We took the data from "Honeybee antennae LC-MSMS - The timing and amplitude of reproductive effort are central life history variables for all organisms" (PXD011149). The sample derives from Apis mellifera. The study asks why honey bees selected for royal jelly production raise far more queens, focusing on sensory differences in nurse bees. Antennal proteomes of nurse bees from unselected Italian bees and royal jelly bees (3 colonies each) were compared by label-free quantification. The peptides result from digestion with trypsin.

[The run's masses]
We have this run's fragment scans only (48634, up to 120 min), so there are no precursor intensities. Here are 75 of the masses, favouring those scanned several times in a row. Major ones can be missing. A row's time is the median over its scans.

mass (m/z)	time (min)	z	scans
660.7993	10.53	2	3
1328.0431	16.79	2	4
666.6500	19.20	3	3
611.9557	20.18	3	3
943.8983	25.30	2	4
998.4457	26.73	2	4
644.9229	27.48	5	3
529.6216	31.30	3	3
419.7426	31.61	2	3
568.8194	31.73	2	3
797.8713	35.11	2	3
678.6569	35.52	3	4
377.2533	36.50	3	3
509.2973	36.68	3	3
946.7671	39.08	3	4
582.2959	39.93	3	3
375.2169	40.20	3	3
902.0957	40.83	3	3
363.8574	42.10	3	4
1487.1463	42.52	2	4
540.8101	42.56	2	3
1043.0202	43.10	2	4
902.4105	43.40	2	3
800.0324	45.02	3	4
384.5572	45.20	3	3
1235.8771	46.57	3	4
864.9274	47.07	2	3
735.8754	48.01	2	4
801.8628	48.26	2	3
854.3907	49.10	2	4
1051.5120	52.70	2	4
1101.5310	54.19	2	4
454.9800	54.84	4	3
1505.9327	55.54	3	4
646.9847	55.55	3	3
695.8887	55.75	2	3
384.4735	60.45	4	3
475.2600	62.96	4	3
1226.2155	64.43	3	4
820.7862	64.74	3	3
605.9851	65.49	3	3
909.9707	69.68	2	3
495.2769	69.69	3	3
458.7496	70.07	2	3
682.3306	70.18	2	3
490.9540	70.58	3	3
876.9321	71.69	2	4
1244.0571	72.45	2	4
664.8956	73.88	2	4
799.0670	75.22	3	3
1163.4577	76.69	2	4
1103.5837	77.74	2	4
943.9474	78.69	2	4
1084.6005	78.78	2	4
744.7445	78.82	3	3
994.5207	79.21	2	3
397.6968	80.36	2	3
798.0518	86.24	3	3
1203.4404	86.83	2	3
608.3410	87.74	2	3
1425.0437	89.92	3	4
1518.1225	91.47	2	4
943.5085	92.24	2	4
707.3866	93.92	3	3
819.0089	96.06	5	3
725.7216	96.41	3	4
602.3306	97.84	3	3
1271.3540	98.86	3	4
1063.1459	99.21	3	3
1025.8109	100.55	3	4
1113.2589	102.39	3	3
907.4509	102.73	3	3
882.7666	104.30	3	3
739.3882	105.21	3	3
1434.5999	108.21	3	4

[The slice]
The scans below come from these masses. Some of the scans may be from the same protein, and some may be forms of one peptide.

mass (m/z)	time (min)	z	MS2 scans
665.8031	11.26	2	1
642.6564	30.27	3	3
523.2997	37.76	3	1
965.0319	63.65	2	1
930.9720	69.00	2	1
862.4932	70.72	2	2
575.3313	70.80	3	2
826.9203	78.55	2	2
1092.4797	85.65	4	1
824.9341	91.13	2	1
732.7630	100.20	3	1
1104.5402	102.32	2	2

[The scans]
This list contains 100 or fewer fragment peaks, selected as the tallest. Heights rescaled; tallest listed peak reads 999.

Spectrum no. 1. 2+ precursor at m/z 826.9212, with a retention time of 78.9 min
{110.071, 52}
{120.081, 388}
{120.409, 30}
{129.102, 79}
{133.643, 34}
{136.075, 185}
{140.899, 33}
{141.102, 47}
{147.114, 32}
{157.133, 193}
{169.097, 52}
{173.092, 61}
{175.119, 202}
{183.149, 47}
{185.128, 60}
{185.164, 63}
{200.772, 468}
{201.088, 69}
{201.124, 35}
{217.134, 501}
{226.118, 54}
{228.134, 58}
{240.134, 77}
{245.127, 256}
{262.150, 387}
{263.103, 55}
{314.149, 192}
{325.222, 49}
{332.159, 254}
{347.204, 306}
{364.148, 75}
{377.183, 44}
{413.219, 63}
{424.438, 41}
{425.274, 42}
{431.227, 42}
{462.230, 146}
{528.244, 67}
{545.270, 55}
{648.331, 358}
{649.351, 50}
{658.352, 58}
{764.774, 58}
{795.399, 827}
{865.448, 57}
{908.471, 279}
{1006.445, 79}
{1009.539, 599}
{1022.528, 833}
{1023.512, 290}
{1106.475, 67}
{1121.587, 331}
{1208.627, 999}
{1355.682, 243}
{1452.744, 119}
First choice: AEPFSVNLFSVDATR
Confidence: very high, 99%
Protein: Probable cytochrome P450 6a17 (412209, A0A7M7R9P2)
Assigned peaks:
ion	m/z
imm. F	120.08
a2	173.09
y1	175.12
b2	201.09
internal PF-CO	217.13
internal NL	228.13
internal PF	245.13
internal PFS-H2O	314.15
internal PFS	332.16
y3	347.20
internal PFSV	431.23
y4	462.23
internal PFSVN	545.27
y6	648.33
internal PFSVNL	658.35
y7	795.40
y9	1022.53
y10	1121.59
y11	1208.63
y12	1355.68
y13	1452.74

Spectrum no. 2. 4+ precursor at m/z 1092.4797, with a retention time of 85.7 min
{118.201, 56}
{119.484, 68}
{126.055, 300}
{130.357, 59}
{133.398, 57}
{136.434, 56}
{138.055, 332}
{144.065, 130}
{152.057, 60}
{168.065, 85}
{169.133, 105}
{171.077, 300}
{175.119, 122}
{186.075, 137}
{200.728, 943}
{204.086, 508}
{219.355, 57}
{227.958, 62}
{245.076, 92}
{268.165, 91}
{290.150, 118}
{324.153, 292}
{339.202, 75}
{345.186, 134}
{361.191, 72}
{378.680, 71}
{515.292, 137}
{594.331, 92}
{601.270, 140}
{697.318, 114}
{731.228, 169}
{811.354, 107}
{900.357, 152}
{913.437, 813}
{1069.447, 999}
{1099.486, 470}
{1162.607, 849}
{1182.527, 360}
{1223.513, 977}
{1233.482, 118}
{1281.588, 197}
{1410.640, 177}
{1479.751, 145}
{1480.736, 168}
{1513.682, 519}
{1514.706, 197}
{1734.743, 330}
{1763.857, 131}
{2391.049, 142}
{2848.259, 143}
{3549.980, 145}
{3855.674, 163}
First choice: HIQSDTEEELVEPVAAYGPHPEEEQEAEPPEPFEYTED
Confidence: low, 60%
Close rivals: something else - low, 40%
Protein: 26S proteasome non-ATPase regulatory subunit 1-like (LOC409699, A0A7M6UEA7), if the peptide is right
Assigned peaks:
ion	m/z
y2-H2O	245.08
internal PVA	268.17
internal EPP	324.15
internal PVAA	339.20
b3-H2O	361.19
b12-NH3^2	697.32
b7	811.35
y7	900.36
b9	1069.45
b10	1182.53
y10	1223.51
b11	1281.59
b12	1410.64

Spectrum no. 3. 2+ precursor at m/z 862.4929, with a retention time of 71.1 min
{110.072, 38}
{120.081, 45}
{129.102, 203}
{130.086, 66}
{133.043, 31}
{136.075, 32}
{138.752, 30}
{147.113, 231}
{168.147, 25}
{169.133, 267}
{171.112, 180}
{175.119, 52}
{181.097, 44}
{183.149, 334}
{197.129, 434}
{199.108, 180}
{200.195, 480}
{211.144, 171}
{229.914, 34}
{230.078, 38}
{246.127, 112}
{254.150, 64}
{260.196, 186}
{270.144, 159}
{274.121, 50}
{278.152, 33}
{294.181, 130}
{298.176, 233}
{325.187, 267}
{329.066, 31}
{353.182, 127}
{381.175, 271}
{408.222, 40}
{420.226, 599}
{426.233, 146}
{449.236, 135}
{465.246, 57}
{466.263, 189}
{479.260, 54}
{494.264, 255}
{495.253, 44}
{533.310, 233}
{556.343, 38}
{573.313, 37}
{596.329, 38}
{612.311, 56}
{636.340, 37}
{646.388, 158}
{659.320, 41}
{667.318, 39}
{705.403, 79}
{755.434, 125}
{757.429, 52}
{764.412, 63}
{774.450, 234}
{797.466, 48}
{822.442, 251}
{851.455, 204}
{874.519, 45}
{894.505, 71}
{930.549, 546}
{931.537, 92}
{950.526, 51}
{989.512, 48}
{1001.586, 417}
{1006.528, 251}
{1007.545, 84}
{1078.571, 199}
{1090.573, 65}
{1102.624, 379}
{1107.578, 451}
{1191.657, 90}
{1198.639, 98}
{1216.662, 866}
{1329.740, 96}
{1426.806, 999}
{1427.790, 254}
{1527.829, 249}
First choice: VPTPLNTAGVQLIC(+57.02)LK
Confidence: very high, 99%
Protein: AP-2 complex subunit mu (408418, A0A7M7R4I8)
Assigned peaks:
ion	m/z
y1-H2O	129.10
y1-NH3	130.09
imm. C(cam)	133.04
y1	147.11
a2	169.13
internal PT-CO	171.11
internal PT-H2O	181.10
internal PL-CO	183.15
b2	197.13
internal PT	199.11
internal PL	211.14
internal IC(+57.02)-CO	246.13
y2	260.20
internal IC(+57.02)	274.12
b3	298.18
internal PLN	325.19
y3	420.23
internal TPLN	426.23
y4	533.31
y5	646.39
b7-H2O	705.40
y14-H2O^2	755.43
y6-NH3	757.43
y6	774.45
b9	851.46
y8	930.55
b10	950.53
y9	1001.59
b11	1078.57
y10	1102.62
b12	1191.66
y11-H2O	1198.64
y11	1216.66
y12	1329.74
y13	1426.81
y14	1527.83

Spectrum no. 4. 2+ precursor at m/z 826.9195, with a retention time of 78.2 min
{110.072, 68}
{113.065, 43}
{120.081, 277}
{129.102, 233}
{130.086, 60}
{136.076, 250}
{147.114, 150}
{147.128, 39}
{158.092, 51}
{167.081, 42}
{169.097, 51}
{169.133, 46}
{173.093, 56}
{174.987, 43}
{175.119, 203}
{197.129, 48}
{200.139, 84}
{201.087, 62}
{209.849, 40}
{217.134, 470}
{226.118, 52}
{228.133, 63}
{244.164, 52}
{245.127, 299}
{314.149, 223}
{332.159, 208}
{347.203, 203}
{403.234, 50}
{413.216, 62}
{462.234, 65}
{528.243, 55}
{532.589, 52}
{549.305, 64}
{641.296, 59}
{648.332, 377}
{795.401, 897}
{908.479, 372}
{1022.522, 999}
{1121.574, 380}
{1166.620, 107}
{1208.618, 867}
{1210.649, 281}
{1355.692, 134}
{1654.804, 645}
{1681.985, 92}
The same precursor as scan 1. Shared peaks include scan 1's y3, y4, y6, y7, y9, y10, y11 and y12.
First choice: AEPFSVNLFSVDATR
Confidence: very high, 99%
Protein: Probable cytochrome P450 6a17 (412209, A0A7M7R9P2)
Assigned peaks:
ion	m/z
imm. F	120.08
y1-NH3	158.09
a2	173.09
y1	175.12
internal NL-CO	200.14
b2	201.09
internal PF-CO	217.13
internal NL	228.13
internal PF	245.13
internal PFS-H2O	314.15
internal PFS	332.16
y3	347.20
y4	462.23
y6	648.33
y7	795.40
y8	908.48
y9	1022.52
y10	1121.57
y11	1208.62
y12	1355.69

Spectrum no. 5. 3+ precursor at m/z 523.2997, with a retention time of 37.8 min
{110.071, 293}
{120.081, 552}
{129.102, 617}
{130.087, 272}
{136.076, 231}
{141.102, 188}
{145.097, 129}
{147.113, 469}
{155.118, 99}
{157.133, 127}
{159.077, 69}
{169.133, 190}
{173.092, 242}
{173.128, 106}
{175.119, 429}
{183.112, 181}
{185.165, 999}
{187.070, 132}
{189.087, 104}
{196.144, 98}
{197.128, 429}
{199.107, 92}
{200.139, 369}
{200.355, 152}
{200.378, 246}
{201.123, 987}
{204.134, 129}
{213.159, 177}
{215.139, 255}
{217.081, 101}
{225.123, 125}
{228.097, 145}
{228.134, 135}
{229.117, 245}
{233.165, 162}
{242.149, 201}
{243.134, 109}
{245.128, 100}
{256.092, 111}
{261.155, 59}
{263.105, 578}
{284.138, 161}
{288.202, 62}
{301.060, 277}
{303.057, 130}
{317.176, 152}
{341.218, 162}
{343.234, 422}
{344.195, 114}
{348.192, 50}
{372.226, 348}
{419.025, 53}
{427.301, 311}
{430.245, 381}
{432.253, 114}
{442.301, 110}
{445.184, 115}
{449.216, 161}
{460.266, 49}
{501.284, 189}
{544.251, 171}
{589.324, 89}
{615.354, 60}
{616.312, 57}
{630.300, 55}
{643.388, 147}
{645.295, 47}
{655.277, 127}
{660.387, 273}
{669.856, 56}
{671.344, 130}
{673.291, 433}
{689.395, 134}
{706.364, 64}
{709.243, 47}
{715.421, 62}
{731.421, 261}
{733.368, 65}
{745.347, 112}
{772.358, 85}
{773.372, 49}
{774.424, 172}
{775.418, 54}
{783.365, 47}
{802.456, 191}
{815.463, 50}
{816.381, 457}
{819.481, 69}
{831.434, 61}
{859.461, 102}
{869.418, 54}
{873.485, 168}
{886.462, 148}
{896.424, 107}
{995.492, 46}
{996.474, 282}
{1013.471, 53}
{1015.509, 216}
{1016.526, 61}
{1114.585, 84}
First choice: VIQLVEGSHYVPVK
Confidence: very high, 99%
Protein: 26S proteasome non-ATPase regulatory subunit 1-like (LOC409699, A0A7M6UEA7)
Assigned peaks:
ion	m/z
imm. H	110.07
y1-H2O	129.10
y1-NH3	130.09
imm. Y	136.08
y1	147.11
a2	185.17
b2	213.16
b3	341.22
y3	343.23
y4	442.30
y12-NH3^2	669.86
y9	1015.51
y10	1114.59

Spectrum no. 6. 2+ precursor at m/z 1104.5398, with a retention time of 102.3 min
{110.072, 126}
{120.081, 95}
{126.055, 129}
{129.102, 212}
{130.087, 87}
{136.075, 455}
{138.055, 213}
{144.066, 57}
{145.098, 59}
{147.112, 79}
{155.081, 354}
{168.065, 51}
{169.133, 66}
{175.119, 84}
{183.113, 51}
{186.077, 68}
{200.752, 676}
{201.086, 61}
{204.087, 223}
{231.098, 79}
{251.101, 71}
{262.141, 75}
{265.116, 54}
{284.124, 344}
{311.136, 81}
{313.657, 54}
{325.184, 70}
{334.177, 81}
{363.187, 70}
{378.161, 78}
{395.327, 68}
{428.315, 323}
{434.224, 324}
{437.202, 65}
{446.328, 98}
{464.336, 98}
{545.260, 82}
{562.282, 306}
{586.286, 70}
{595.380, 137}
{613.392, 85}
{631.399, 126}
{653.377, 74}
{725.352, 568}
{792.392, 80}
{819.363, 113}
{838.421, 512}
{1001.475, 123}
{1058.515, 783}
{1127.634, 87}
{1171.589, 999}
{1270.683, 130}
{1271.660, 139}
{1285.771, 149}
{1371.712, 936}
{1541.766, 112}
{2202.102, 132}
First choice: ATEYSDGLTVLGYLYQATDK
Confidence: very high, 99%
Protein: carbonic anhydrase (727237, A0A7M7G9Z1)
Assigned peaks:
ion	m/z
y1-H2O	129.10
y1-NH3	130.09
imm. Y	136.08
a2	145.10
y1	147.11
b2-H2O	155.08
internal TE	231.10
internal YS	251.10
y2	262.14
b3-H2O	284.12
internal LGY	334.18
y3	363.19
y4	434.22
y5-NH3	545.26
y5	562.28
y6	725.35
b8-H2O	819.36
y7	838.42
y8	1001.48
y9	1058.52
y10	1171.59
y11	1270.68
y12	1371.71

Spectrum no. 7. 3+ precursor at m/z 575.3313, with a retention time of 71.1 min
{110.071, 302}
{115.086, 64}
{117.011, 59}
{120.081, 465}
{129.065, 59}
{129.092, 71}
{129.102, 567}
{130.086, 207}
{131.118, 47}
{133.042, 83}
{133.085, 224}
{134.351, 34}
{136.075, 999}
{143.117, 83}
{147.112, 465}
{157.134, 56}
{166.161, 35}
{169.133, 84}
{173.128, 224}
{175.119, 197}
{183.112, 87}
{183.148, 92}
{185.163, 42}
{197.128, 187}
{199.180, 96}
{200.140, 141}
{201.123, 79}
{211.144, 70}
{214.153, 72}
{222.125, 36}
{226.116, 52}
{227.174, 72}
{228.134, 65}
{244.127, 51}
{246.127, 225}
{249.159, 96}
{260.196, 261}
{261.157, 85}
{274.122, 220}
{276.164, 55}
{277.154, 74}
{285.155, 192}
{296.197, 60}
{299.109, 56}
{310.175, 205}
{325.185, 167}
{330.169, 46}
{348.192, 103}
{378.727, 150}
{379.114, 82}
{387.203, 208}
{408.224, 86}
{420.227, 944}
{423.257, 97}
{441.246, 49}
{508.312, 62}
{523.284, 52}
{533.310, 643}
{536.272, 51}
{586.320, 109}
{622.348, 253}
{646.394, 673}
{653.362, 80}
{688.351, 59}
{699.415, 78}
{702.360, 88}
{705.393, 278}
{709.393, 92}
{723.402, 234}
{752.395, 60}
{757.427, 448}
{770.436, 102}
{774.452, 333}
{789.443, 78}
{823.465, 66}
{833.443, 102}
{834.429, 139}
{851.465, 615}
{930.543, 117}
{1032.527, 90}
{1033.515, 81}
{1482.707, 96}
Same neutral mass as scan 3, in a different charge state and at about the same time. The peaks in common include that scan's b9, y1, y2, y3, y4, y5, y6 and y8.
First choice: VPTPLNTAGVQLIC(+57.02)LK
Confidence: very high, 99%
Protein: AP-2 complex subunit mu (408418, A0A7M7R4I8)
Assigned peaks:
ion	m/z
internal AG	129.07
y1-H2O	129.10
y1-NH3	130.09
imm. C(cam)	133.04
y1	147.11
a2	169.13
internal PL-CO	183.15
b2	197.13
internal LI-CO	199.18
internal LN-CO	200.14
internal PL	211.14
internal LI	227.17
internal LN	228.13
internal IC(+57.02)-CO	246.13
y2	260.20
internal IC(+57.02)	274.12
internal GVQ	285.16
internal PLN	325.19
internal LIC(+57.02)	387.20
y3	420.23
b5	508.31
internal PTPLN	523.28
y4	533.31
b6	622.35
y5	646.39
b7-H2O	705.39
b7	723.40
y6-NH3	757.43
y6	774.45
a9	823.47
b9-H2O	833.44
b9-NH3	834.43
b9	851.47
y8	930.54

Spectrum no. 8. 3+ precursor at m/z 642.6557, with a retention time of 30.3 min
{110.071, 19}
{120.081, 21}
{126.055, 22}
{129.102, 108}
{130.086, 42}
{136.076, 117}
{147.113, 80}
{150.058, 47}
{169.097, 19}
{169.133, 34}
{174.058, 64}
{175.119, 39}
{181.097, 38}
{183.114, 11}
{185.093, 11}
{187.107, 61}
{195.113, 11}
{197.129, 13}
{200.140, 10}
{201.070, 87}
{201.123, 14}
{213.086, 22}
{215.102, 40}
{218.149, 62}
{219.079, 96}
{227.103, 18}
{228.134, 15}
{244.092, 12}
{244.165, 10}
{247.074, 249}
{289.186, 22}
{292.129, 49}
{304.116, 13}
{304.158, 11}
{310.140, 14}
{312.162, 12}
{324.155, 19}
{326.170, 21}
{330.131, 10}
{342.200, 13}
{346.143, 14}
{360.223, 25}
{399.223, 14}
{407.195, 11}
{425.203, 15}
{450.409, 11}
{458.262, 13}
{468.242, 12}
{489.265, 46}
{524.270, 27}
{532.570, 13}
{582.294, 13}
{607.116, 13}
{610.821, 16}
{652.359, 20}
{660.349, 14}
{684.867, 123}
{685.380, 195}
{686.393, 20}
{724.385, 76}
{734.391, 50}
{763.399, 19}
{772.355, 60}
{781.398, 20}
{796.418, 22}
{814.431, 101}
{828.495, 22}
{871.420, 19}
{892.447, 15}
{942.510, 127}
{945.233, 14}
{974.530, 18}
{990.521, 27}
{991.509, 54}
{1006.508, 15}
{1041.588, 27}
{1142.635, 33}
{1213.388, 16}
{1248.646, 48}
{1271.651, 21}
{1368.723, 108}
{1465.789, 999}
First choice: MDVDPPETVKEPVEAAAK
Confidence: very high, 99%
Protein: 26S proteasome non-ATPase regulatory subunit 1-like (LOC409699, A0A7M6UEA7)
Assigned peaks:
ion	m/z
y1-H2O	129.10
y1-NH3	130.09
y1	147.11
internal PV-CO	169.13
internal DP-CO	185.09
internal DV-CO	187.11
internal PP	195.11
internal PV	197.13
y2-H2O	200.14
y2-NH3	201.12
internal DP	213.09
internal DV	215.10
y2	218.15
a2	219.08
internal PE	227.10
b2	247.07
y3	289.19
internal DPP	310.14
internal PPE	324.16
internal EPV	326.17
internal DVD	330.13
b3	346.14
y4	360.22
internal PPET	425.20
internal ETVK	458.26
internal PVEAA	468.24
y5	489.27
internal PPETV	524.27
internal PPETVK	652.36
y13^2	684.87
y7	685.38
y14-H2O^2	724.39
y8-H2O	796.42
y8	814.43
y9	942.51
y10	1041.59
y11	1142.64
y13	1368.72
y14	1465.79

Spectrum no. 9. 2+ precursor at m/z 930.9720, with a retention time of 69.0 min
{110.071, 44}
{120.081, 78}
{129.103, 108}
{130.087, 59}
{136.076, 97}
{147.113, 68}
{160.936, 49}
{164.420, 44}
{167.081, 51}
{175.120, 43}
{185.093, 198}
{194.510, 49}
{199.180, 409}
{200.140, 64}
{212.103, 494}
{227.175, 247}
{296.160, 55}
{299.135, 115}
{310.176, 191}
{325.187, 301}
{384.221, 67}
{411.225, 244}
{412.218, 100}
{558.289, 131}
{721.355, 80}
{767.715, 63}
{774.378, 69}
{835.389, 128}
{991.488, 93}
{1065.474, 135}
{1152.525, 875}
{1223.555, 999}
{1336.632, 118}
First choice: LISPNLASTENYFTYK
Confidence: very high, 99%
Protein: carbonic anhydrase (727237, A0A7M7G9Z1)
Assigned peaks:
ion	m/z
imm. F	120.08
y1-H2O	129.10
y1-NH3	130.09
imm. Y	136.08
y1	147.11
internal SP-H2O	167.08
internal SP	185.09
a2	199.18
internal PN	212.10
b2	227.18
internal SPN	299.14
y2	310.18
internal PNL	325.19
y3	411.23
internal ISPN	412.22
y4	558.29
y5	721.36
y13^2	774.38
y6	835.39
y8	1065.47
y9	1152.53
y10	1223.56
y11	1336.63

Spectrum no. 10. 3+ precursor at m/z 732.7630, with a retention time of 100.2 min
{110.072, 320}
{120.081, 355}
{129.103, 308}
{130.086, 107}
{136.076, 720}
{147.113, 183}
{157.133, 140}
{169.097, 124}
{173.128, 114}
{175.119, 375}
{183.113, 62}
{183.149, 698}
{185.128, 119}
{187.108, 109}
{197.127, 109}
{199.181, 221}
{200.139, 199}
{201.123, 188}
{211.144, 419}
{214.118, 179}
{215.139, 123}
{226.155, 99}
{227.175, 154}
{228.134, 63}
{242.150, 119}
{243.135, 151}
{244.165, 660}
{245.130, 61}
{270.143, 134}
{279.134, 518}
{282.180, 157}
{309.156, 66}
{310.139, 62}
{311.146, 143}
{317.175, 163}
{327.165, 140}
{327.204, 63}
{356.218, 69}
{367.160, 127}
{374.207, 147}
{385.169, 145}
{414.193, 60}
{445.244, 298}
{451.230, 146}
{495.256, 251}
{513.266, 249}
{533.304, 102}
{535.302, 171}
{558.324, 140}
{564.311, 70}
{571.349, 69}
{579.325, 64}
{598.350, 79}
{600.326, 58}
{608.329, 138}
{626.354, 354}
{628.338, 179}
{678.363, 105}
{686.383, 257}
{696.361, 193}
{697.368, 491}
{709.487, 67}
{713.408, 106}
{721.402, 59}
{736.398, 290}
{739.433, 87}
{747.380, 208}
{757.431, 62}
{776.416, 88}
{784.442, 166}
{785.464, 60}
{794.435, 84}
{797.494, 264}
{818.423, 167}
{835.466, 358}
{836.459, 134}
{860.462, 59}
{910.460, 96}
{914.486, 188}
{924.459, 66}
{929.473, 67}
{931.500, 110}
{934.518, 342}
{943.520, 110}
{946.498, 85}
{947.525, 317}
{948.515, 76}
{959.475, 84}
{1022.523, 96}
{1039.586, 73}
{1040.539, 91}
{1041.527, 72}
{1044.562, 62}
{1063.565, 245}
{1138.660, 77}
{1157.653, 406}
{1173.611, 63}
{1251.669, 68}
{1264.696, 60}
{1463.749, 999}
First choice: VSIPAGTSVIIPLYAIQIDPK as its M+1 isotope
Confidence: high, 90%
Protein: Probable cytochrome P450 6a17 (412209, A0A7M7R9P2)
Assigned peaks:
ion	m/z
y1-H2O	129.10
y1-NH3	130.09
imm. Y	136.08
y1	147.11
b2-H2O	169.10
b2	187.11
y2-H2O	226.16
y2	244.17
b3-H2O	282.18
internal PAGT	327.17
internal PLY	374.21
internal PLYA	445.24
internal PAGTSV	513.27
internal PLYAI	558.32
y10^2	579.33
a7	598.35
y5	600.33
b7-H2O	608.33
b7	626.35
internal PLYAIQ	686.38
y6	713.41
y7	784.44
y14^2	785.46
b9-H2O	794.44
y8	947.53
y20-H2O^2	1039.59
y10	1157.65

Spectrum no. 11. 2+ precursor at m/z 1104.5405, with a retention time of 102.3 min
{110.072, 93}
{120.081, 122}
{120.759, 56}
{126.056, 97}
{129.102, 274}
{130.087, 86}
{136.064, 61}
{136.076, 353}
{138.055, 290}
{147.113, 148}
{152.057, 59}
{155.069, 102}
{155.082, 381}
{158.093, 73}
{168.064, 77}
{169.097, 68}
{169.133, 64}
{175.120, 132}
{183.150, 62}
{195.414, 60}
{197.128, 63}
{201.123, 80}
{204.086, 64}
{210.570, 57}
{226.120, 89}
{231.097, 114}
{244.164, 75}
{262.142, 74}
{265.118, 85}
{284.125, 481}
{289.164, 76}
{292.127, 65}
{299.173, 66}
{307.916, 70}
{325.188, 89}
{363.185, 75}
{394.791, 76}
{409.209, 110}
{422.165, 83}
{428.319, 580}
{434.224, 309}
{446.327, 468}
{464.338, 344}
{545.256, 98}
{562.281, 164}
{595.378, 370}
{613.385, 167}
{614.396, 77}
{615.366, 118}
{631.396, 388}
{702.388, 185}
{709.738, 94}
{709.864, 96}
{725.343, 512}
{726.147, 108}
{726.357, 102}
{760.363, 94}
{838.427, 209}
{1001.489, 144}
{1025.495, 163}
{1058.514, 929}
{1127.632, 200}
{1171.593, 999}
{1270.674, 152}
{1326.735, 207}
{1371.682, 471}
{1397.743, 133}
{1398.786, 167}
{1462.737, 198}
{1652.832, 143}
Same precursor as scan 6 and at about the same time. Shared peaks include scan 6's y4, y5, y6, y7, y8, y9, y10 and y11.
First choice: ATEYSDGLTVLGYLYQATDK
Confidence: very high, 99%
Protein: carbonic anhydrase (727237, A0A7M7G9Z1)
Assigned peaks:
ion	m/z
y1-H2O	129.10
y1-NH3	130.09
imm. Y	136.08
y1	147.11
b2-H2O	155.08
y2	262.14
b3-H2O	284.13
y3	363.19
y4	434.22
y5-NH3	545.26
y5	562.28
y6	725.34
y7	838.43
y8	1001.49
y9	1058.51
y10	1171.59
y11	1270.67

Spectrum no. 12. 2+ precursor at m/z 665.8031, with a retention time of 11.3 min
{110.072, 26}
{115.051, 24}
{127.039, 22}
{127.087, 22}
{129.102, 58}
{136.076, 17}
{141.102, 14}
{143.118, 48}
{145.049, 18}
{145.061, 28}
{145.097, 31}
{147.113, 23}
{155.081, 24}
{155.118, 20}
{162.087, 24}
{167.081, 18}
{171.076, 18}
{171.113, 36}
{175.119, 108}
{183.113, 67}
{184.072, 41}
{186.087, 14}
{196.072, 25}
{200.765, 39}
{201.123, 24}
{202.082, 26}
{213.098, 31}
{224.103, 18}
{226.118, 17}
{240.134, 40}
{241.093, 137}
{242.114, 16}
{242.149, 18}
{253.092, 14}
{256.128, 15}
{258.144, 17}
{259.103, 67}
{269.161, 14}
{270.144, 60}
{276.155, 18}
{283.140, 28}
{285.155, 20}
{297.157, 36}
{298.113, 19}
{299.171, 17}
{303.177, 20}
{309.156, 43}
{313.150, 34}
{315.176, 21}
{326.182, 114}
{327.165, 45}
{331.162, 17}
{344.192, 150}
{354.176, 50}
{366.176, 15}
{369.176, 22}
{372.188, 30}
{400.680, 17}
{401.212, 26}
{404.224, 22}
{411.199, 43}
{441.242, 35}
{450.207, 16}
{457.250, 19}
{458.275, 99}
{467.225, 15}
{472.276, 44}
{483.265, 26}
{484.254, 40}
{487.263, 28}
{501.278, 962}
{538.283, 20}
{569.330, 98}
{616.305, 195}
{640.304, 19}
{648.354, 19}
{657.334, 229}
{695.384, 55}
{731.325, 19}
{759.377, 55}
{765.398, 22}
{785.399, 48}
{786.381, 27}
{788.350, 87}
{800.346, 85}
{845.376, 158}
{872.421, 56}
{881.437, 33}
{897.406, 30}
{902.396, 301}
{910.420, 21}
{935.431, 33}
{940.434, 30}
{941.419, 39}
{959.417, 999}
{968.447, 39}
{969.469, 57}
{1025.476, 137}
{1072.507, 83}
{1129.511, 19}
First choice: GGSGLGGGGDDPTGAR
Confidence: very high, 99%
Protein: AP-2 complex subunit mu (408418, A0A7M7R4I8)
Assigned peaks:
ion	m/z
b2	115.05
internal GL-CO	143.12
internal GS	145.06
internal GL	171.11
y1	175.12
b3-H2O	184.07
b3	202.08
internal SGL-H2O	240.13
b4-H2O	241.09
internal PTG	256.13
internal SGL	258.14
b4	259.10
internal GLGG	285.16
y3	303.18
internal PTGA	327.17
a5	344.19
b5-H2O	354.18
b5	372.19
y4	404.22
b6-H2O	411.20
y5-H2O	483.27
y5-NH3	484.25
y5	501.28
y6	616.31
y7	731.33
y8	788.35
y9	845.38
y10	902.40
y11	959.42
y12	1072.51
y13	1129.51

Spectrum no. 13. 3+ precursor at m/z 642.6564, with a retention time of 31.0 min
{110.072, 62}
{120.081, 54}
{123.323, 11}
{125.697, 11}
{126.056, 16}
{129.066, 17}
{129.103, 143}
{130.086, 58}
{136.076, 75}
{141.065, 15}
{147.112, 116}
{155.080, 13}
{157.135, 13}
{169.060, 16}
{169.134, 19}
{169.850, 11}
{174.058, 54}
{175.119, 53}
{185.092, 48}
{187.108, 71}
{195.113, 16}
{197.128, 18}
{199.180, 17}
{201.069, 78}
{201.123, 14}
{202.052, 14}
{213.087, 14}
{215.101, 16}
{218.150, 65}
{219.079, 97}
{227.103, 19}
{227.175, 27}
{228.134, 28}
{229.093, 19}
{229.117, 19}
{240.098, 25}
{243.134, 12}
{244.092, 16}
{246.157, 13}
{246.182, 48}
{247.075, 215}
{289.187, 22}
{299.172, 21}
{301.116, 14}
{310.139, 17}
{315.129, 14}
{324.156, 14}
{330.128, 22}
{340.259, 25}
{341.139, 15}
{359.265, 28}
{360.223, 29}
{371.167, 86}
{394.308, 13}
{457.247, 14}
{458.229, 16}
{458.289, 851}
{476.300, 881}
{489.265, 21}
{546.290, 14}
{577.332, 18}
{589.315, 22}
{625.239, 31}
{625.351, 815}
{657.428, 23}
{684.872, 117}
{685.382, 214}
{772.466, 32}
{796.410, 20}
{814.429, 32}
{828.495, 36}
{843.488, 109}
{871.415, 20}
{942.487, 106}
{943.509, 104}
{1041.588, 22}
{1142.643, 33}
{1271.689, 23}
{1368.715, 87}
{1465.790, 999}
Same precursor as scan 8. The peaks in common include that scan's y4, y5, y7, y8, y10, y11, y13^2 and y14.
First choice: MDVDPPETVKEPVEAAAK
Confidence: very high, 99%
Protein: 26S proteasome non-ATPase regulatory subunit 1-like (LOC409699, A0A7M6UEA7)
Assigned peaks:
ion	m/z
y1-H2O	129.10
y1-NH3	130.09
y1	147.11
y2-NH3	201.12
y2	218.15
a2	219.08
b2	247.08
y3	289.19
internal DPP	310.14
internal PPE	324.16
internal DVD	330.13
y4	360.22
y5	489.27
y13^2	684.87
y7	685.38
y8-H2O	796.41
y8	814.43
y10	1041.59
y11	1142.64
y12	1271.69
y14	1465.79

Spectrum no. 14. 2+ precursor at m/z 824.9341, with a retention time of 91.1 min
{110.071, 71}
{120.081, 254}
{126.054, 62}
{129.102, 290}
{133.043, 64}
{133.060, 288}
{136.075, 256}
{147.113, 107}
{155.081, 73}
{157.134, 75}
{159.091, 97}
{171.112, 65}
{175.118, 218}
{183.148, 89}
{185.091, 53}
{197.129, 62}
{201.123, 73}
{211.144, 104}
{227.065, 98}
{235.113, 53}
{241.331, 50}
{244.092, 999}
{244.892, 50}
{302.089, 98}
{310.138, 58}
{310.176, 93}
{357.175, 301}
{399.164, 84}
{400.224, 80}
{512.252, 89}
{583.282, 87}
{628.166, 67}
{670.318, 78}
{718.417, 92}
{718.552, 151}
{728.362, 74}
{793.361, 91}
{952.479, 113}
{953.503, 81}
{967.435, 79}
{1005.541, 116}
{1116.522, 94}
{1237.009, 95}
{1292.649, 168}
First choice: DQILSSPWDLAIYK
Confidence: moderate, 80%
Close rivals: something else - very low, 20%
Protein: NHL repeat-containing protein 2 isoform X1 (LOC412789, A0A7M7IJ59), if the peptide is right
Assigned peaks:
ion	m/z
y1-H2O	129.10
imm. Y	136.08
y1	147.11
imm. W	159.09
b2-NH3	227.07
b2	244.09
y2	310.18
b3	357.18
internal PWD	399.16
internal PWDL	512.25
internal PWDLA	583.28
y8	1005.54

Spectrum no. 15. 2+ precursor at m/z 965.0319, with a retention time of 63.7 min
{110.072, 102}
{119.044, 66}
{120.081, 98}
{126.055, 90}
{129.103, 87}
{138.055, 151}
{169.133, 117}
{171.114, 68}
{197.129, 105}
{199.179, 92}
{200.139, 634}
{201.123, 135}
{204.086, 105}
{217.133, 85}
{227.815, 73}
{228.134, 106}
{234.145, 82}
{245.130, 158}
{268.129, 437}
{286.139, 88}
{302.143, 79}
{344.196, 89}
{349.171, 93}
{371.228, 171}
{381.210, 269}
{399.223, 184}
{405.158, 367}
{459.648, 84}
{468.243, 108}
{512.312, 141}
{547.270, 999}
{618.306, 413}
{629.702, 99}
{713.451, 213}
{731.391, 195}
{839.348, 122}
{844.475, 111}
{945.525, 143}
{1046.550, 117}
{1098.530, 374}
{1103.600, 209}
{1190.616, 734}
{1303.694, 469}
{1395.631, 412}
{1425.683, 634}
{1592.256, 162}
First choice: NIPTSIISGTTIIAPTDSK
Confidence: very high, 99%
Protein: carbonic anhydrase (727237, A0A7M7G9Z1)
Assigned peaks:
ion	m/z
y1-H2O	129.10
a2	200.14
internal SI	201.12
b2	228.13
y2	234.15
internal PTS-H2O	268.13
internal PTS	286.14
y3	349.17
internal IISG	371.23
internal IPTS	399.22
y5	547.27
y6	618.31
y7	731.39
y8	844.48
y9	945.53
y11	1103.60
y12	1190.62
y13	1303.69

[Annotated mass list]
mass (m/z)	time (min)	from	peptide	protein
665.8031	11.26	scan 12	GGSGLGGGGDDPTGAR	AP-2 complex subunit mu (A0A7M7R4I8)
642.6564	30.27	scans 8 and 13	MDVDPPETVKEPVEAAAK	26S proteasome non-ATPase regulatory subunit 1-like (A0A7M6UEA7)
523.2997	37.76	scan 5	VIQLVEGSHYVPVK	26S proteasome non-ATPase regulatory subunit 1-like (A0A7M6UEA7)
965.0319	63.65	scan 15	NIPTSIISGTTIIAPTDSK	carbonic anhydrase (A0A7M7G9Z1)
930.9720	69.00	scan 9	LISPNLASTENYFTYK	carbonic anhydrase (A0A7M7G9Z1)
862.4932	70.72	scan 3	VPTPLNTAGVQLIC(+57.02)LK	AP-2 complex subunit mu (A0A7M7R4I8)
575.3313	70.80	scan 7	VPTPLNTAGVQLIC(+57.02)LK	AP-2 complex subunit mu (A0A7M7R4I8)
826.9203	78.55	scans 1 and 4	AEPFSVNLFSVDATR	Probable cytochrome P450 6a17 (A0A7M7R9P2)
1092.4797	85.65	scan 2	HIQSDTEEELVEPVAAYGPHPEEEQEAEPPEPFEYTED (uncertain)	26S proteasome non-ATPase regulatory subunit 1-like (A0A7M6UEA7), if the peptide is right
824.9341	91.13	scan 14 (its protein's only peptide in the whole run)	DQILSSPWDLAIYK (uncertain)	NHL repeat-containing protein 2 isoform X1 (A0A7M7IJ59), if the peptide is right (rests on one peptide)
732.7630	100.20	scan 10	VSIPAGTSVIIPLYAIQIDPK as its M+1 isotope	Probable cytochrome P450 6a17 (A0A7M7R9P2)
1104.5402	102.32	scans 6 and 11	ATEYSDGLTVLGYLYQATDK	carbonic anhydrase (A0A7M7G9Z1)

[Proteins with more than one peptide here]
- Scans 1, 4 and 10: 2 peptides of Probable cytochrome P450 6a17 (412209, A0A7M7R9P2). These scans cover residues 113-127 and 388-408 of its 501 residues.
- Scans 3, 7 and 12: 2 peptides of AP-2 complex subunit mu (408418, A0A7M7R4I8). These scans cover residues 227-242 and 331-346 of its 442 residues.
- Scans 5, 8 and 13: 2 peptides of 26S proteasome non-ATPase regulatory subunit 1-like (LOC409699, A0A7M6UEA7). These scans cover residues 285-302 and 363-376 of its 425 residues. Scan 2 may belong here too.
- Scans 6, 9, 11 and 15: 3 peptides of carbonic anhydrase (727237, A0A7M7G9Z1). These scans cover residues 147-166, 199-214 and 274-292 of its 343 residues.